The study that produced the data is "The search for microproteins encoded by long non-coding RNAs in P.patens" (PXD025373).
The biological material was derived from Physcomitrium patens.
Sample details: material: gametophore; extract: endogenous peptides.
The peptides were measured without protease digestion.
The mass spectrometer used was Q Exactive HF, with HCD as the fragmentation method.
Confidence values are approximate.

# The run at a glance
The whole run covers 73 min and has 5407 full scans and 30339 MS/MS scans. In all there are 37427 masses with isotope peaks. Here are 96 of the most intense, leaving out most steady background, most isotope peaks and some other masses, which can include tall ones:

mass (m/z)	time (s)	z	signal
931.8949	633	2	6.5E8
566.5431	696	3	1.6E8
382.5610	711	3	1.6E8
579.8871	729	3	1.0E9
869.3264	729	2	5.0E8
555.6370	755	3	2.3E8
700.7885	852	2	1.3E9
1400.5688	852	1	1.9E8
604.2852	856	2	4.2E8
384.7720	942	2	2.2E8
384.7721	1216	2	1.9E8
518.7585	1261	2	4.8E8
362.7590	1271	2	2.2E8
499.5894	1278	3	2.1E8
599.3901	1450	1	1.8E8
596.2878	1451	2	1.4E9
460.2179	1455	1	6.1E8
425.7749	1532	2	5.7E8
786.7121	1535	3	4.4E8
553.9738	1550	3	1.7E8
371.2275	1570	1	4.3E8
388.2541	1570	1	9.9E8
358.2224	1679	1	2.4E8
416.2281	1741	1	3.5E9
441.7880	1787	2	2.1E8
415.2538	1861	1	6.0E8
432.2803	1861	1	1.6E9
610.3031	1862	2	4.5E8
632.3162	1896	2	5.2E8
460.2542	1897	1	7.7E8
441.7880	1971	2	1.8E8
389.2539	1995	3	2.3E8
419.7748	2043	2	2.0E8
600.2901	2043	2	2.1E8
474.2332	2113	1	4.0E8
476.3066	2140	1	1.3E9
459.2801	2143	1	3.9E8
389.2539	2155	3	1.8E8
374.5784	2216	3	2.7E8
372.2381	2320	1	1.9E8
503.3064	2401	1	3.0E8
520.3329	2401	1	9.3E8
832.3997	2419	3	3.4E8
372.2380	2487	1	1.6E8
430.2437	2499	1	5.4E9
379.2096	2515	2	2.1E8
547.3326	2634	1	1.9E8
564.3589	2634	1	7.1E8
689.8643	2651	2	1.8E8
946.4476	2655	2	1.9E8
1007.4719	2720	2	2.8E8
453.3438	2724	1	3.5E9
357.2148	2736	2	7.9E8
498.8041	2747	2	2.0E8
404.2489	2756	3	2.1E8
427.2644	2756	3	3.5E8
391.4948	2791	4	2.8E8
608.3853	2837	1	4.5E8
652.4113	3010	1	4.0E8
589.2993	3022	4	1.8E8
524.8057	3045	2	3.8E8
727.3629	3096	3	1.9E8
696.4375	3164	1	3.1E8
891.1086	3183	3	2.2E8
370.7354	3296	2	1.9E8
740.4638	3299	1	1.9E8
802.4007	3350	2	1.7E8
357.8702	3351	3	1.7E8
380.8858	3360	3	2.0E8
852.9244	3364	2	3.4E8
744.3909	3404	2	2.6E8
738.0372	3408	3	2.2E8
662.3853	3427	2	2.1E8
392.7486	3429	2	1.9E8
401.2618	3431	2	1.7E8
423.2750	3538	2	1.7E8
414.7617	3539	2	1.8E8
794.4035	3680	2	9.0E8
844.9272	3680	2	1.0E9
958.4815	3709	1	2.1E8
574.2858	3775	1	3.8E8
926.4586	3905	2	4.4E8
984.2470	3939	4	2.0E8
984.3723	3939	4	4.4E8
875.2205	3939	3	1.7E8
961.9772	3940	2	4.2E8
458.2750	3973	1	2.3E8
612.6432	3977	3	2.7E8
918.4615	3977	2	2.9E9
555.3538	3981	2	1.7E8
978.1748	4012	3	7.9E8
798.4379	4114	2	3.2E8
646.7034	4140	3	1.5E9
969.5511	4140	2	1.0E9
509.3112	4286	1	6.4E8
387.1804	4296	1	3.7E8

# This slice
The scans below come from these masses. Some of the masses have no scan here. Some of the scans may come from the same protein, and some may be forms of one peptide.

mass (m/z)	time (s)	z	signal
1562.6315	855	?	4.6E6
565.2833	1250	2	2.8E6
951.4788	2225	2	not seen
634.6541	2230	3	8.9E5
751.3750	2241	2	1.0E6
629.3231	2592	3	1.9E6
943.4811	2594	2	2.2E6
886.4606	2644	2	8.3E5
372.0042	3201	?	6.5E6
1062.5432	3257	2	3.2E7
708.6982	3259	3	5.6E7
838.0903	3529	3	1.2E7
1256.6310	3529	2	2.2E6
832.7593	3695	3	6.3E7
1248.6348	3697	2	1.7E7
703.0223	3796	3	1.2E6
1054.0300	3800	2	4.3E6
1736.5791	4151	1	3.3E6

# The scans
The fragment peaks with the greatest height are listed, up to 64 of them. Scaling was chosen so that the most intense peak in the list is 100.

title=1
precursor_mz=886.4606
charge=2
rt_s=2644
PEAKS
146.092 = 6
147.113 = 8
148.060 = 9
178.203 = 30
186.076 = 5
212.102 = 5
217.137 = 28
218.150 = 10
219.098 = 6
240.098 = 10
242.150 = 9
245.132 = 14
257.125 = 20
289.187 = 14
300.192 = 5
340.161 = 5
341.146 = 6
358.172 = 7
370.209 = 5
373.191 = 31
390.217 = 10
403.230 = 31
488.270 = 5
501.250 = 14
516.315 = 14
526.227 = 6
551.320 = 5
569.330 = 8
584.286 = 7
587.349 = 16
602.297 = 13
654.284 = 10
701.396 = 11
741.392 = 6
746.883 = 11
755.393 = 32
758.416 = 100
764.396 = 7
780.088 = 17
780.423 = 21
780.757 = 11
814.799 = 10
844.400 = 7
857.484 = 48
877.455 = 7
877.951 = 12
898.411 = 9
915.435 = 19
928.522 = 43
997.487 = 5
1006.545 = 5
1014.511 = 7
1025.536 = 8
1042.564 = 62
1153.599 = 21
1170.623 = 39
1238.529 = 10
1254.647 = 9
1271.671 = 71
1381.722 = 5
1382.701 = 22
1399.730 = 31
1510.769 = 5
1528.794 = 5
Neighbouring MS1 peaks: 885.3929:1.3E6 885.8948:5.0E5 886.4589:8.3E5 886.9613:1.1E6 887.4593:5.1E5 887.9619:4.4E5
Rank 1: MLQQTQNAVGNALNAAK
Confidence: very high, 99%
Also possible: n/a
Protein: Uncharacterized protein (LOC112290713, A9S6V7)
Assigned peaks: y1+ 147.113; y2+ 218.150; y3+ 289.187; y4+ 403.230; y5+ 516.315; y6+ 587.349; y7+ 701.396; y8+ 758.416; y9+ 857.484; y10+ 928.522; y11+ 1042.564; y12+ 1170.623; y13+ 1271.671; y14+ 1399.730; y15++ 764.396; b2+ 245.132; b3+ 373.191; b4+ 501.250; b5+ 602.297; b7+ 844.400; b8+ 915.435; b9+ 1014.511; y8-NH3+ 741.392; y11-NH3+ 1025.536; y12-NH3+ 1153.599; y13-NH3+ 1254.647; y14-H2O+ 1381.722; y14-NH3+ 1382.701; y15-NH3+ 1510.769; y15-H2O++ 755.393; b5-H2O+ 584.286; b8-NH3+ 898.411; b9-NH3+ 997.487; a2+ 217.137; p-H2O++ 877.455; p-NH3++ 877.951; internal LQ 242.150; internal QQ 257.125; internal QQT-H2O 340.161; internal QQT 358.172; internal LQQ 370.209

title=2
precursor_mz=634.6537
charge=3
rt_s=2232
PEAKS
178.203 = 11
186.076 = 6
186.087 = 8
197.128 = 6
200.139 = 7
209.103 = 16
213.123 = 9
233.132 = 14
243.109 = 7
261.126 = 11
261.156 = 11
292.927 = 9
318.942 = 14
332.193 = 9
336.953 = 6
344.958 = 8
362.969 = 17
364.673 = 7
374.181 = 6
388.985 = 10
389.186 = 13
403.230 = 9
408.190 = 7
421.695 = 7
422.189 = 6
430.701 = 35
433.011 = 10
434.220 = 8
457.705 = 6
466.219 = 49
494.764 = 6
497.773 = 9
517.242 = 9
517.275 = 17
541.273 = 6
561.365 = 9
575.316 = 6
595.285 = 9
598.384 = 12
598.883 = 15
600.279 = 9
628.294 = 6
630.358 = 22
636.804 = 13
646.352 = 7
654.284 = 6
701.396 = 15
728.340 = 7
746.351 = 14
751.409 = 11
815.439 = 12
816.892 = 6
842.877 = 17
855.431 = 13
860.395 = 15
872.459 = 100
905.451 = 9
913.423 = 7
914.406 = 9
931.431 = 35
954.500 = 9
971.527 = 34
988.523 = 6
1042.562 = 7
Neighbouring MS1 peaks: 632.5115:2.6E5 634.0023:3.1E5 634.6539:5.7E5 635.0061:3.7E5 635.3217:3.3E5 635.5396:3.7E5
Rank 1: M[+15.9949]LQQTQNAVGNALNAAKN
Confidence: very high, 99%
Also possible: n/a
Protein: Uncharacterized protein (LOC112290713, A9S6V7)
Assigned peaks: y2+ 261.156; y3+ 332.193; y4+ 403.230; y5+ 517.275; y6+ 630.358; y7+ 701.396; y8+ 815.439; y9+ 872.459; y10+ 971.527; y11+ 1042.562; b2+ 261.126; b3+ 389.186; b4+ 517.242; b6+ 746.351; b7+ 860.395; b8+ 931.431; y9-NH3+ 855.431; y10-NH3+ 954.500; b2-CH4SO+ 197.128; b5-H2O+ 600.279; b6-H2O+ 728.340; b8-H2O+ 913.423; b8-NH3+ 914.406; a2+ 233.132; internal NA 186.087; internal AK 200.139; internal QN 243.109

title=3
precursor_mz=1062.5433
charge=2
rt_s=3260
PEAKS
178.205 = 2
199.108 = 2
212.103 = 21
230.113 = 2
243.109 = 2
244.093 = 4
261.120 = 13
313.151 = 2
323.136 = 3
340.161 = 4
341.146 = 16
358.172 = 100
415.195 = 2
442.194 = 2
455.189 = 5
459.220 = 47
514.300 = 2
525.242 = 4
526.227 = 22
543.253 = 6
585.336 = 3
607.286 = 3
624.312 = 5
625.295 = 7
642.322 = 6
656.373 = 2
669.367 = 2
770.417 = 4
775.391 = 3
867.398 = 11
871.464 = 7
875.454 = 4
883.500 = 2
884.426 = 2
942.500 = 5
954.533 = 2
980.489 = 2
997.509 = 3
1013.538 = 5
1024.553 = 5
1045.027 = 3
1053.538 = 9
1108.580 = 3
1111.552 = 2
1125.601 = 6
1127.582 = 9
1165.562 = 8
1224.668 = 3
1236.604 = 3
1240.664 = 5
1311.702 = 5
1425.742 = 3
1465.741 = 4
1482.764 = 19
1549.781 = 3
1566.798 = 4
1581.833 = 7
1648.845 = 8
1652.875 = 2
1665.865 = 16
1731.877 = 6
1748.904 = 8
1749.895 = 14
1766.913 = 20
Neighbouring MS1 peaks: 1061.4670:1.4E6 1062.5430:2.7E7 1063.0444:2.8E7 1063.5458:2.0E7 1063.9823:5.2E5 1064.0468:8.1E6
Rank 1: QTQNAVGNALNAAKNAVTPNQ
Confidence: very high, 99%
Also possible: n/a
Protein: Uncharacterized protein (LOC112290713, A9S6V7)
Assigned peaks: y2+ 261.120; y4+ 459.220; y8+ 871.464; y9+ 942.500; y10+ 1013.538; y11+ 1127.582; y12+ 1240.664; y13+ 1311.702; y14+ 1425.742; y15+ 1482.764; y16+ 1581.833; y17+ 1652.875; b2+ 230.113; b3+ 358.172; b5+ 543.253; b6+ 642.322; b9+ 884.426; b10+ 997.509; b11+ 1111.552; b16+ 1566.798; b17+ 1665.865; b18+ 1766.913; y2-H2O+ 243.109; y2-NH3+ 244.093; y4-NH3+ 442.194; y15-NH3+ 1465.741; b2-H2O+ 212.103; b3-H2O+ 340.161; b3-NH3+ 341.146; b4-NH3+ 455.189; b5-H2O+ 525.242; b5-NH3+ 526.227; b6-H2O+ 624.312; b6-NH3+ 625.295; b9-NH3+ 867.398; b10-NH3+ 980.489; b12-NH3+ 1165.562; b13-NH3+ 1236.604; b16-NH3+ 1549.781; b16-NH3++ 775.391; b17-NH3+ 1648.845; b18-H2O+ 1748.904; b18-NH3+ 1749.895; b18-NH3++ 875.454; p-H2O++ 1053.538; internal TP 199.108; internal TPN 313.151; internal TQNA 415.195

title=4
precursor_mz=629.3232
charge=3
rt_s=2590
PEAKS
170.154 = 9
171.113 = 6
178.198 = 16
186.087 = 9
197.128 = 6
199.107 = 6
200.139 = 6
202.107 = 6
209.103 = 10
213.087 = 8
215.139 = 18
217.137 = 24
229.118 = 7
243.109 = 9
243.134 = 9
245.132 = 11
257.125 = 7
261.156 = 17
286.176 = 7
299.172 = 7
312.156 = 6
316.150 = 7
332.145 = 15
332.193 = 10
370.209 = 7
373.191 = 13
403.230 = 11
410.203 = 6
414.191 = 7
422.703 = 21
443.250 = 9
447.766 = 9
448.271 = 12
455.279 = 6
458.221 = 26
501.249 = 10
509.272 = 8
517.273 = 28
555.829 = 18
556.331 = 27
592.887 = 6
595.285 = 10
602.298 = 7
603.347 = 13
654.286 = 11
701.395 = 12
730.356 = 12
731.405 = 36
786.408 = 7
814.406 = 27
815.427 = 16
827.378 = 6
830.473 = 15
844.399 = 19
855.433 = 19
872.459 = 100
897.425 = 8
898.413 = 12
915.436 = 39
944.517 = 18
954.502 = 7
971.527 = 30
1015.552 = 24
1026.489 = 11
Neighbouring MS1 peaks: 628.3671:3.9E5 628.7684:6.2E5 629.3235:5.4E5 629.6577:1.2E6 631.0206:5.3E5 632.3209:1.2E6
Compared with scan 2, the neutral mass is about 15.99 Da lighter. Recurring here: scan 2's y2+, y3+, y4+, y5+, y7+, y9+ and y10+. Moved by the same mass: that scan's b2+ to 245.132, b3+ to 373.191, b4+ to 501.249, b6+ to 730.356, b7+ to 844.399.
Rank 1: MLQQTQNAVGNALNAAKN
Confidence: very high, 99%
Also possible: n/a
Protein: Uncharacterized protein (LOC112290713, A9S6V7)
Assigned peaks: y2+ 261.156; y3+ 332.193; y4+ 403.230; y5+ 517.273; y7+ 701.395; y9+ 872.459; y10+ 971.527; b2+ 245.132; b3+ 373.191; b4+ 501.249; b5+ 602.298; b6+ 730.356; b7+ 844.399; b8+ 915.436; y9-NH3+ 855.433; y10-NH3+ 954.502; b7-NH3+ 827.378; b8-H2O+ 897.425; b8-NH3+ 898.413; a2+ 217.137; internal AV 171.113; internal NA 186.087; internal AK 200.139; internal QN 243.109; internal QQ 257.125; internal NAL 299.172; internal LQQ 370.209

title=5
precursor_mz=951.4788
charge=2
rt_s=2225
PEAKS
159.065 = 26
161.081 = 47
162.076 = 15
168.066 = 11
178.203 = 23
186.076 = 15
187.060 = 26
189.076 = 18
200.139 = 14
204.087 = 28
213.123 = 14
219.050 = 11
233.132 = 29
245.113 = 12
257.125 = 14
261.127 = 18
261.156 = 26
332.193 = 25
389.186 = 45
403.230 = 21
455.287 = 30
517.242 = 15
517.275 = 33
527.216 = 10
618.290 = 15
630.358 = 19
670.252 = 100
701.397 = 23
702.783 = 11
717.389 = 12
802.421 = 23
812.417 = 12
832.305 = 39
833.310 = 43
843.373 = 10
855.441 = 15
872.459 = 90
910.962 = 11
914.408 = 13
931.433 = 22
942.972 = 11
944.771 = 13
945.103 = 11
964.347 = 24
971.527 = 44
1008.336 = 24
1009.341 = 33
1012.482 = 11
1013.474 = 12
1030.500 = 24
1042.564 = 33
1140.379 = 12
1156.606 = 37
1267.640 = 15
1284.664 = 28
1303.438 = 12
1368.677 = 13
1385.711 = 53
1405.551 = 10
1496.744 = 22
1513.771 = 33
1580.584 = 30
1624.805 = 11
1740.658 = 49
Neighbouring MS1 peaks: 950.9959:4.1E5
Same neutral mass as scan 2, in a different charge state and at about the same time. The peaks in common include that scan's y3+, y4+, y5+, y6+, y7+, y9+, y10+ and y11+.
Rank 1: M[+15.9949]LQQTQNAVGNALNAAKN
Confidence: very high, 99%
Also possible: n/a
Protein: Uncharacterized protein (LOC112290713, A9S6V7)
Assigned peaks: y2+ 261.156; y3+ 332.193; y4+ 403.230; y5+ 517.275; y6+ 630.358; y7+ 701.397; y9+ 872.459; y10+ 971.527; y11+ 1042.564; y12+ 1156.606; y13+ 1284.664; y15+ 1513.771; b2+ 261.127; b3+ 389.186; b4+ 517.242; b5+ 618.290; b8+ 931.433; b9+ 1030.500; y9-NH3+ 855.441; y13-NH3+ 1267.640; y15-NH3+ 1496.744; y16-H2O++ 812.417; b7-NH3+ 843.373; b8-NH3+ 914.408; b9-H2O+ 1012.482; b9-NH3+ 1013.474; a2+ 233.132; p-NH3++ 942.972; internal AK 200.139; internal QQ 257.125

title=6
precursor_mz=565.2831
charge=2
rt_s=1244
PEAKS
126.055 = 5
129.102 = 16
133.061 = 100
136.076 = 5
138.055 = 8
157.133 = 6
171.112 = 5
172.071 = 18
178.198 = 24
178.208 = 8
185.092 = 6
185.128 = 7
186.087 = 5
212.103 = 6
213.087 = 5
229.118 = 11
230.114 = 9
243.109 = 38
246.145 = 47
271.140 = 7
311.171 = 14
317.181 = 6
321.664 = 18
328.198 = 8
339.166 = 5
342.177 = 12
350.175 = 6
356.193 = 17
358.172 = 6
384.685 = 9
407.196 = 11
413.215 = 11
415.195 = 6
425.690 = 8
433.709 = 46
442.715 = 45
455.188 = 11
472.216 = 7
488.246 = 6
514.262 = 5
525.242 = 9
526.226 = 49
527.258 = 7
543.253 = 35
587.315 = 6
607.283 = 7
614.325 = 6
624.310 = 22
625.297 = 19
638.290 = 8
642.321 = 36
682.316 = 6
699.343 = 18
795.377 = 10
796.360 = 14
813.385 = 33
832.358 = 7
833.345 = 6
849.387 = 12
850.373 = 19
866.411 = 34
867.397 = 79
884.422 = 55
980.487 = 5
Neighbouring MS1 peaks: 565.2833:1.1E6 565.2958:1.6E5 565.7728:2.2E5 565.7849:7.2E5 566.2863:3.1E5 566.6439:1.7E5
Compared with scan 3, the neutral mass is about 994.52 Da lighter. The peaks in common include scan 3's b2+, b3+, b5+, b6+ and b9+. Shifted by that mass: that scan's y11+ to 133.061 (y1+ here), y12+ to 246.145 (y2+ here), y13+ to 317.181 (y3+ here), y15+ to 488.246 (y5+ here), y16+ to 587.315 (y6+ here).
Rank 1: QTQNAVGNALN
Confidence: very high, 99%
Also possible: n/a
Protein: Uncharacterized protein (LOC112290713, A9S6V7)
Assigned peaks: y1+ 133.061; y2+ 246.145; y3+ 317.181; y5+ 488.246; y6+ 587.315; b2+ 230.114; b3+ 358.172; b4+ 472.216; b5+ 543.253; b6+ 642.321; b7+ 699.343; b8+ 813.385; b9+ 884.422; y2-NH3+ 229.118; y4-H2O+ 413.215; b2-H2O+ 212.103; b2-NH3+ 213.087; b4-NH3+ 455.188; b5-H2O+ 525.242; b5-NH3+ 526.226; b6-H2O+ 624.310; b6-NH3+ 625.297; b7-NH3+ 682.316; b8-H2O+ 795.377; b8-NH3+ 796.360; b9-H2O+ 866.411; b9-NH3+ 867.397; b10-NH3+ 980.487; a6+ 614.325; internal AL-CO 157.133; internal AV 171.112; internal GN 172.071; internal AL 185.128; internal NA 186.087; internal QN 243.109; internal VGN 271.140; internal NAVG 342.177; internal GNAL 356.193; internal TQNA 415.195

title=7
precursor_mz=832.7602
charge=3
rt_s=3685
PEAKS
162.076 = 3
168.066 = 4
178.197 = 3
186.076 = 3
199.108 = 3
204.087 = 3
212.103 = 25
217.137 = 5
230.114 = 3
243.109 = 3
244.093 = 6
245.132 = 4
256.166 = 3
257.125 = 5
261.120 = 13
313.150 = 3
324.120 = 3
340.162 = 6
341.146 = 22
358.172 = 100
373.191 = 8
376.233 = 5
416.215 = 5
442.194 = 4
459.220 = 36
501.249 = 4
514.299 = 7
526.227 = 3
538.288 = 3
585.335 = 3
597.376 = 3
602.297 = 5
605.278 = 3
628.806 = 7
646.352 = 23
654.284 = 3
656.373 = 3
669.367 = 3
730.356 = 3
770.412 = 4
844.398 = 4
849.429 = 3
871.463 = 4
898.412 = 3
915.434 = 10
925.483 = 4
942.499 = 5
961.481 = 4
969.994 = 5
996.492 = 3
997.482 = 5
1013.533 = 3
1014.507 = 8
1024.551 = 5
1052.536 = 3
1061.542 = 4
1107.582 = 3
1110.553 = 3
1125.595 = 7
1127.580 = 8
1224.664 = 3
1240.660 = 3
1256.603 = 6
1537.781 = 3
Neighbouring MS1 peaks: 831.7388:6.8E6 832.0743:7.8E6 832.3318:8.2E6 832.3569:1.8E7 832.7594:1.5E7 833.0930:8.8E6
Relative to scan 3, this peptide measures about 372.19 Da heavier. Recurring here: that scan's y2+, y4+, y8+, y9+, y10+, y11+ and y12+. Moved by the same mass: that scan's b2+ to 602.297 (b5+ here), b3+ to 730.356 (b6+ here), b5+ to 915.434 (b8+ here), b6+ to 1014.507 (b9+ here), b9+ to 1256.603 (b12+ here).
Rank 1: MLQQTQNAVGNALNAAKNAVTPNQ
Confidence: very high, 99%
Also possible: n/a
Protein: Uncharacterized protein (LOC112290713, A9S6V7)
Assigned peaks: y2+ 261.120; y3+ 358.172; y4+ 459.220; y8+ 871.463; y9+ 942.499; y10+ 1013.533; y11+ 1127.580; y12+ 1240.660; b2+ 245.132; b3+ 373.191; b4+ 501.249; b5+ 602.297; b6+ 730.356; b7+ 844.398; b8+ 915.434; b9+ 1014.507; b12+ 1256.603; b19++ 969.994; y2-H2O+ 243.109; y2-NH3+ 244.093; y3-H2O+ 340.162; y3-NH3+ 341.146; y4-NH3+ 442.194; y11-NH3+ 1110.553; b8-NH3+ 898.412; b9-H2O+ 996.492; b9-NH3+ 997.482; b19-NH3++ 961.481; b21-NH3++ 1061.542; a2+ 217.137; internal TP 199.108; internal PN 212.103; internal QT 230.114; internal QQ 257.125; internal TPN 313.150

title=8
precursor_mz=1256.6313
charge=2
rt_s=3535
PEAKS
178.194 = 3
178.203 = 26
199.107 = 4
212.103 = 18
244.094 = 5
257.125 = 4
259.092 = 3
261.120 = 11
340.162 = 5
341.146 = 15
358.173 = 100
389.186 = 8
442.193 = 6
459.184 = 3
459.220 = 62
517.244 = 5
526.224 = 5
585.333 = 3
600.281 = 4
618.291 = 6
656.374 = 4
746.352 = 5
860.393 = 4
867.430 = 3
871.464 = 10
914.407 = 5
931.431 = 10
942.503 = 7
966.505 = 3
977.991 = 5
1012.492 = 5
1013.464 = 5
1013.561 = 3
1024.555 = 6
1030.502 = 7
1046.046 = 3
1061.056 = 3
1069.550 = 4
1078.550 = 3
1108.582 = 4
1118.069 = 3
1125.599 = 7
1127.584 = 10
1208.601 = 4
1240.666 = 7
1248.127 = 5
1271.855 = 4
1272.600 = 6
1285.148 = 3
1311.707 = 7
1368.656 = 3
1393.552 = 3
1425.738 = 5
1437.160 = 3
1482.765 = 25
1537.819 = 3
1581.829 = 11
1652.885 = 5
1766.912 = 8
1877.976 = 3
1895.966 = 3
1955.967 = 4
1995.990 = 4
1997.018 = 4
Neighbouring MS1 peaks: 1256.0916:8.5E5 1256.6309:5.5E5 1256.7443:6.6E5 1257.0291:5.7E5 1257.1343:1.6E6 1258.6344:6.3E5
Against scan 7, this peptide measures about 15.99 Da heavier. The peaks in common include that scan's y2+, y3+, y4+, y8+, y9+, y11+ and y12+. Shifted by that mass: that scan's b3+ to 389.186, b4+ to 517.244, b5+ to 618.291, b6+ to 746.352, b7+ to 860.393.
Rank 1: M[+15.9949]LQQTQNAVGNALNAAKNAVTPNQ
Confidence: very high, 99%
Also possible: n/a
Protein: Uncharacterized protein (LOC112290713, A9S6V7)
Assigned peaks: y2+ 261.120; y3+ 358.173; y4+ 459.220; y8+ 871.464; y9+ 942.503; y11+ 1127.584; y12+ 1240.666; y13+ 1311.707; y14+ 1425.738; y15+ 1482.765; y16+ 1581.829; y17+ 1652.885; y18+ 1766.912; b3+ 389.186; b4+ 517.244; b5+ 618.291; b6+ 746.352; b7+ 860.393; b8+ 931.431; b9+ 1030.502; b12+ 1272.600; b19++ 977.991; y2-NH3+ 244.094; y3-H2O+ 340.162; y3-NH3+ 341.146; y4-NH3+ 442.193; b5-H2O+ 600.281; b8-CH4SO+ 867.430; b8-NH3+ 914.407; b9-CH4SO+ 966.505; b9-H2O+ 1012.492; b9-NH3+ 1013.464; b12-CH4SO+ 1208.601; b13-NH3+ 1368.656; b22-NH3++ 1118.069; p-NH3++ 1248.127; internal TP 199.107; internal PN 212.103; internal QQ 257.125

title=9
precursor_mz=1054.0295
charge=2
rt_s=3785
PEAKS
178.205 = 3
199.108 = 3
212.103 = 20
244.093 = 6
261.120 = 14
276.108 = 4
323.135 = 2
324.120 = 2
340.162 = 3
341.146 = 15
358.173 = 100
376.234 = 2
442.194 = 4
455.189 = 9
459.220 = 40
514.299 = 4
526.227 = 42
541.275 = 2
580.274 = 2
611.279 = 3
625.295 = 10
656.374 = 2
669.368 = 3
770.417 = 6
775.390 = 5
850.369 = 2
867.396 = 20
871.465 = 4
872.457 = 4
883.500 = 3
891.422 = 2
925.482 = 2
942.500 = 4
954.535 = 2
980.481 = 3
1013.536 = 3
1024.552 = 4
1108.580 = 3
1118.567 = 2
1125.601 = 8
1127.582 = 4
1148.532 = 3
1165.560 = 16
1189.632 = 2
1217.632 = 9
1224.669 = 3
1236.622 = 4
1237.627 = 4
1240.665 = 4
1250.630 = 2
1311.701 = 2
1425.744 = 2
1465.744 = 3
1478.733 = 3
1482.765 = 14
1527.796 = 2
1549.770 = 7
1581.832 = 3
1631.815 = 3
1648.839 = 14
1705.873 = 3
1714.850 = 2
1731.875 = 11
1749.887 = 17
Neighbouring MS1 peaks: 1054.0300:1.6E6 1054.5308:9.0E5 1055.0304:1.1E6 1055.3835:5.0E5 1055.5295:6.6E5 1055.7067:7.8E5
Relative to scan 3, this peptide measures about 17.03 Da lighter. Recurring here: that scan's y9+, y10+, y11+, y12+, y13+, y14+, y15+ and y16+. Shifted by that mass: that scan's b3+ to 341.146, b5+ to 526.227, b6+ to 625.295, b9+ to 867.396, b10+ to 980.481.
Rank 1: [-17.0265]-QTQNAVGNALNAAKNAVTPNQ
Confidence: very high, 99%
Also possible: n/a
Protein: Uncharacterized protein (LOC112290713, A9S6V7)
Assigned peaks: y2+ 261.120; y3+ 358.173; y4+ 459.220; y8+ 871.465; y9+ 942.500; y10+ 1013.536; y11+ 1127.582; y12+ 1240.665; y13+ 1311.701; y14+ 1425.744; y15+ 1482.765; y16+ 1581.832; b3+ 341.146; b4+ 455.189; b5+ 526.227; b6+ 625.295; b9+ 867.396; b10+ 980.481; b12+ 1165.560; b15+ 1478.733; b16+ 1549.770; b16++ 775.390; b17+ 1648.839; b18+ 1749.887; y2-NH3+ 244.093; y3-H2O+ 340.162; y4-NH3+ 442.194; y9-NH3+ 925.482; y15-NH3+ 1465.744; b3-H2O+ 323.135; b3-NH3+ 324.120; b9-NH3+ 850.369; b12-NH3+ 1148.532; b17-NH3+ 1631.815; b18-H2O+ 1731.875; internal TP 199.108; internal PN 212.103
Likely interfering peptide: VTYDVPRWTVPAAANADVY, charge 2, m/z 1054.53; its peaks: y9+ 891.422; b9+ 1118.567; b10+ 1217.632; b14+ 1527.796

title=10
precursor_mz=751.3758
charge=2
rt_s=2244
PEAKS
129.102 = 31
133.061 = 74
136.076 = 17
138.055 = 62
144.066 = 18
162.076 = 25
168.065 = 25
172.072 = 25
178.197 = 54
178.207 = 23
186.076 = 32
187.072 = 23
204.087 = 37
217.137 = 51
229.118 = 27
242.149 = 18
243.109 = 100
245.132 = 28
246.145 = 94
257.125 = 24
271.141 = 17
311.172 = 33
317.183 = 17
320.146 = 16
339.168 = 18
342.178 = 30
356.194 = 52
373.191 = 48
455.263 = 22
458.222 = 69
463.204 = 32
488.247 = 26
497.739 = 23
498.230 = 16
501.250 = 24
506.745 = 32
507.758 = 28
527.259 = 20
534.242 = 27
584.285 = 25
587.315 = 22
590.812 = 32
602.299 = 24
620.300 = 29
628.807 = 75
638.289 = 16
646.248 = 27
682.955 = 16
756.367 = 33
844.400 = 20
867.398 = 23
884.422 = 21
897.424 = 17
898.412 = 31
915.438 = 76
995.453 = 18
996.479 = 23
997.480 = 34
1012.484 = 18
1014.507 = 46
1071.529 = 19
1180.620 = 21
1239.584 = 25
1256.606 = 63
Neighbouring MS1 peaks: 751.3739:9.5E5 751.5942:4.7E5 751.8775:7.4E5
Compared with scan 1, this peptide measures about 270.17 Da lighter. The peaks in common include that scan's b2+, b3+, b4+, b5+, b7+, b8+ and b9+. Moved by the same mass: that scan's y4+ to 133.061 (y1+ here), y5+ to 246.145 (y2+ here), y6+ to 317.183 (y3+ here), y8+ to 488.247 (y5+ here), y9+ to 587.315 (y6+ here).
Rank 1: MLQQTQNAVGNALN
Confidence: very high, 99%
Also possible: n/a
Protein: Uncharacterized protein (LOC112290713, A9S6V7)
Assigned peaks: y1+ 133.061; y2+ 246.145; y3+ 317.183; y5+ 488.247; y6+ 587.315; b2+ 245.132; b3+ 373.191; b4+ 501.250; b5+ 602.299; b7+ 844.400; b8+ 915.438; b9+ 1014.507; b10+ 1071.529; b12+ 1256.606; y2-NH3+ 229.118; b5-H2O+ 584.285; b8-H2O+ 897.424; b8-NH3+ 898.412; b9-NH3+ 997.480; b12-NH3+ 1239.584; a2+ 217.137; internal GNA 243.109; internal VGN 271.141; internal NAVG 342.178; internal GNAL 356.194

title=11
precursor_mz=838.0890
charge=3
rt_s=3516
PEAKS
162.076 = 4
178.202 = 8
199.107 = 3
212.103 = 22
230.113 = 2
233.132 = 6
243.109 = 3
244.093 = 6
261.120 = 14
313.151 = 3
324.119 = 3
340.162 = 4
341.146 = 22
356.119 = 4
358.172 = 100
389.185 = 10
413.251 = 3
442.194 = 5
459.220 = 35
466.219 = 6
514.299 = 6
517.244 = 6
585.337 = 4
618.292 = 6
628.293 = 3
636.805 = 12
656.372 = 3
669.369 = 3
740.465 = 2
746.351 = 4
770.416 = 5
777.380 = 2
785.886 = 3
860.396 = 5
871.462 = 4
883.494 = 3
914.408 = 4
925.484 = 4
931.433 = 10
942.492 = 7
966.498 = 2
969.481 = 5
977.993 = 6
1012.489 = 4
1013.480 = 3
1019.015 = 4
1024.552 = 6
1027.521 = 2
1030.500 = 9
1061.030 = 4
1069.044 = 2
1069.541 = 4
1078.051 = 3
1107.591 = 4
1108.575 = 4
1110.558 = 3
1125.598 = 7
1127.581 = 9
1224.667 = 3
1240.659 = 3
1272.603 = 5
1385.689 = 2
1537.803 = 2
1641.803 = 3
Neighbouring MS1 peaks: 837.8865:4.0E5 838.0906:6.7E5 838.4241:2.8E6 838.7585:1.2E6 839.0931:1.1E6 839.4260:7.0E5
The same neutral mass as scan 8, at another charge and at about the same time. The peaks in common include that scan's b12+, b19++, y2+, y3+, y4+, y8+, y11+ and y12+.
Rank 1: M[+15.9949]LQQTQNAVGNALNAAKNAVTPNQ
Confidence: very high, 99%
Also possible: n/a
Protein: Uncharacterized protein (LOC112290713, A9S6V7)
Assigned peaks: y2+ 261.120; y3+ 358.172; y4+ 459.220; y8+ 871.462; y11+ 1127.581; y12+ 1240.659; b3+ 389.185; b4+ 517.244; b5+ 618.292; b6+ 746.351; b7+ 860.396; b8+ 931.433; b9+ 1030.500; b12+ 1272.603; b13+ 1385.689; b16+ 1641.803; b19++ 977.993; b20++ 1027.521; b21++ 1078.051; y2-H2O+ 243.109; y2-NH3+ 244.093; y3-H2O+ 340.162; y3-NH3+ 341.146; y4-NH3+ 442.194; y11-NH3+ 1110.558; b8-NH3+ 914.408; b9-CH4SO+ 966.498; b9-H2O+ 1012.489; b9-NH3+ 1013.480; b19-NH3++ 969.481; b20-NH3++ 1019.015; b21-H2O++ 1069.044; b21-NH3++ 1069.541; a2+ 233.132; internal TP 199.107; internal PN 212.103; internal QT 230.113; internal TPN 313.151; internal KNAV 413.251

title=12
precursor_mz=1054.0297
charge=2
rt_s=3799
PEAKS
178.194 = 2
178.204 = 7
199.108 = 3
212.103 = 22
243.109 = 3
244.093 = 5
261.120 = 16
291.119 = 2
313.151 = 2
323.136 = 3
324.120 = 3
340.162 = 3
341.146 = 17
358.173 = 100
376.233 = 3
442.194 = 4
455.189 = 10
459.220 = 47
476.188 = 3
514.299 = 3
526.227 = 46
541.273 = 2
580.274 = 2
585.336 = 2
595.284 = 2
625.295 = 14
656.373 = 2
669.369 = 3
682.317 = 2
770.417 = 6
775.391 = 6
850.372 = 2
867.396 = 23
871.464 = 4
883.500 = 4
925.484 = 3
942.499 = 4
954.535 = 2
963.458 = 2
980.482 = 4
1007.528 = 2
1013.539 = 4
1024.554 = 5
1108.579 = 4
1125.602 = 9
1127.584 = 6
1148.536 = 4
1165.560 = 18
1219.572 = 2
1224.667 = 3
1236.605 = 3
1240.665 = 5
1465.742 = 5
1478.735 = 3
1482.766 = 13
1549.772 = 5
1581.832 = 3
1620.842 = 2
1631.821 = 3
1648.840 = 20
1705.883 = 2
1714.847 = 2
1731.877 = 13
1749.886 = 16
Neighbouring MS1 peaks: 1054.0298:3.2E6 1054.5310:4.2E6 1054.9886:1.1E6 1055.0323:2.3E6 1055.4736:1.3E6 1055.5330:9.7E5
Same precursor as scan 9 and at about the same time. Shared peaks include scan 9's y4+, y8+, y9+, y10+, y11+, y12+, y15+ and y16+.
Rank 1: [-17.0265]-QTQNAVGNALNAAKNAVTPNQ
Confidence: very high, 99%
Also possible: n/a
Protein: Uncharacterized protein (LOC112290713, A9S6V7)
Assigned peaks: y2+ 261.120; y3+ 358.173; y4+ 459.220; y8+ 871.464; y9+ 942.499; y10+ 1013.539; y11+ 1127.584; y12+ 1240.665; y15+ 1482.766; y16+ 1581.832; b3+ 341.146; b4+ 455.189; b5+ 526.227; b6+ 625.295; b7+ 682.317; b9+ 867.396; b10+ 980.482; b12+ 1165.560; b13+ 1236.605; b15+ 1478.735; b16+ 1549.772; b16++ 775.391; b17+ 1648.840; b18+ 1749.886; y2-H2O+ 243.109; y2-NH3+ 244.093; y3-H2O+ 340.162; y4-NH3+ 442.194; y15-NH3+ 1465.742; b3-H2O+ 323.136; b3-NH3+ 324.120; b9-NH3+ 850.372; b10-NH3+ 963.458; b12-NH3+ 1148.536; b13-NH3+ 1219.572; b17-NH3+ 1631.821; b18-H2O+ 1731.877; a3+ 313.151; a17+ 1620.842; internal TP 199.108; internal PN 212.103

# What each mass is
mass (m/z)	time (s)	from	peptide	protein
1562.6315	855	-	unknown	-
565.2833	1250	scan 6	QTQNAVGNALN	Uncharacterized protein (A9S6V7)
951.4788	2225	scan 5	M[+15.9949]LQQTQNAVGNALNAAKN	Uncharacterized protein (A9S6V7)
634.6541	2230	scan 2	M[+15.9949]LQQTQNAVGNALNAAKN	Uncharacterized protein (A9S6V7)
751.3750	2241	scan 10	MLQQTQNAVGNALN	Uncharacterized protein (A9S6V7)
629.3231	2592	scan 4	MLQQTQNAVGNALNAAKN	Uncharacterized protein (A9S6V7)
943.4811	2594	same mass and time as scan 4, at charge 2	MLQQTQNAVGNALNAAKN	Uncharacterized protein (A9S6V7)
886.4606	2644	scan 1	MLQQTQNAVGNALNAAK	Uncharacterized protein (A9S6V7)
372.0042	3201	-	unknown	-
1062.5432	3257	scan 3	QTQNAVGNALNAAKNAVTPNQ	Uncharacterized protein (A9S6V7)
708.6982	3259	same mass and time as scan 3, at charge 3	QTQNAVGNALNAAKNAVTPNQ	Uncharacterized protein (A9S6V7)
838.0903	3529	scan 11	M[+15.9949]LQQTQNAVGNALNAAKNAVTPNQ	Uncharacterized protein (A9S6V7)
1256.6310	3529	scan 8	M[+15.9949]LQQTQNAVGNALNAAKNAVTPNQ	Uncharacterized protein (A9S6V7)
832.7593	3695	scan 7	MLQQTQNAVGNALNAAKNAVTPNQ	Uncharacterized protein (A9S6V7)
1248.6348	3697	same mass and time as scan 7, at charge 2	MLQQTQNAVGNALNAAKNAVTPNQ	Uncharacterized protein (A9S6V7)
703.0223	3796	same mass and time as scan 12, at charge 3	[-17.0265]-QTQNAVGNALNAAKNAVTPNQ	Uncharacterized protein (A9S6V7)
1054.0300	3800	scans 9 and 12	[-17.0265]-QTQNAVGNALNAAKNAVTPNQ	Uncharacterized protein (A9S6V7)
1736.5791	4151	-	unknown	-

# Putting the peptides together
- Scans 1, 2, 3, 4, 5, 6, 7, 8, 9, 10, 11 and 12: 6 peptides of Uncharacterized protein (LOC112290713, A9S6V7). These scans cover residues 116-139 of its 139 residues.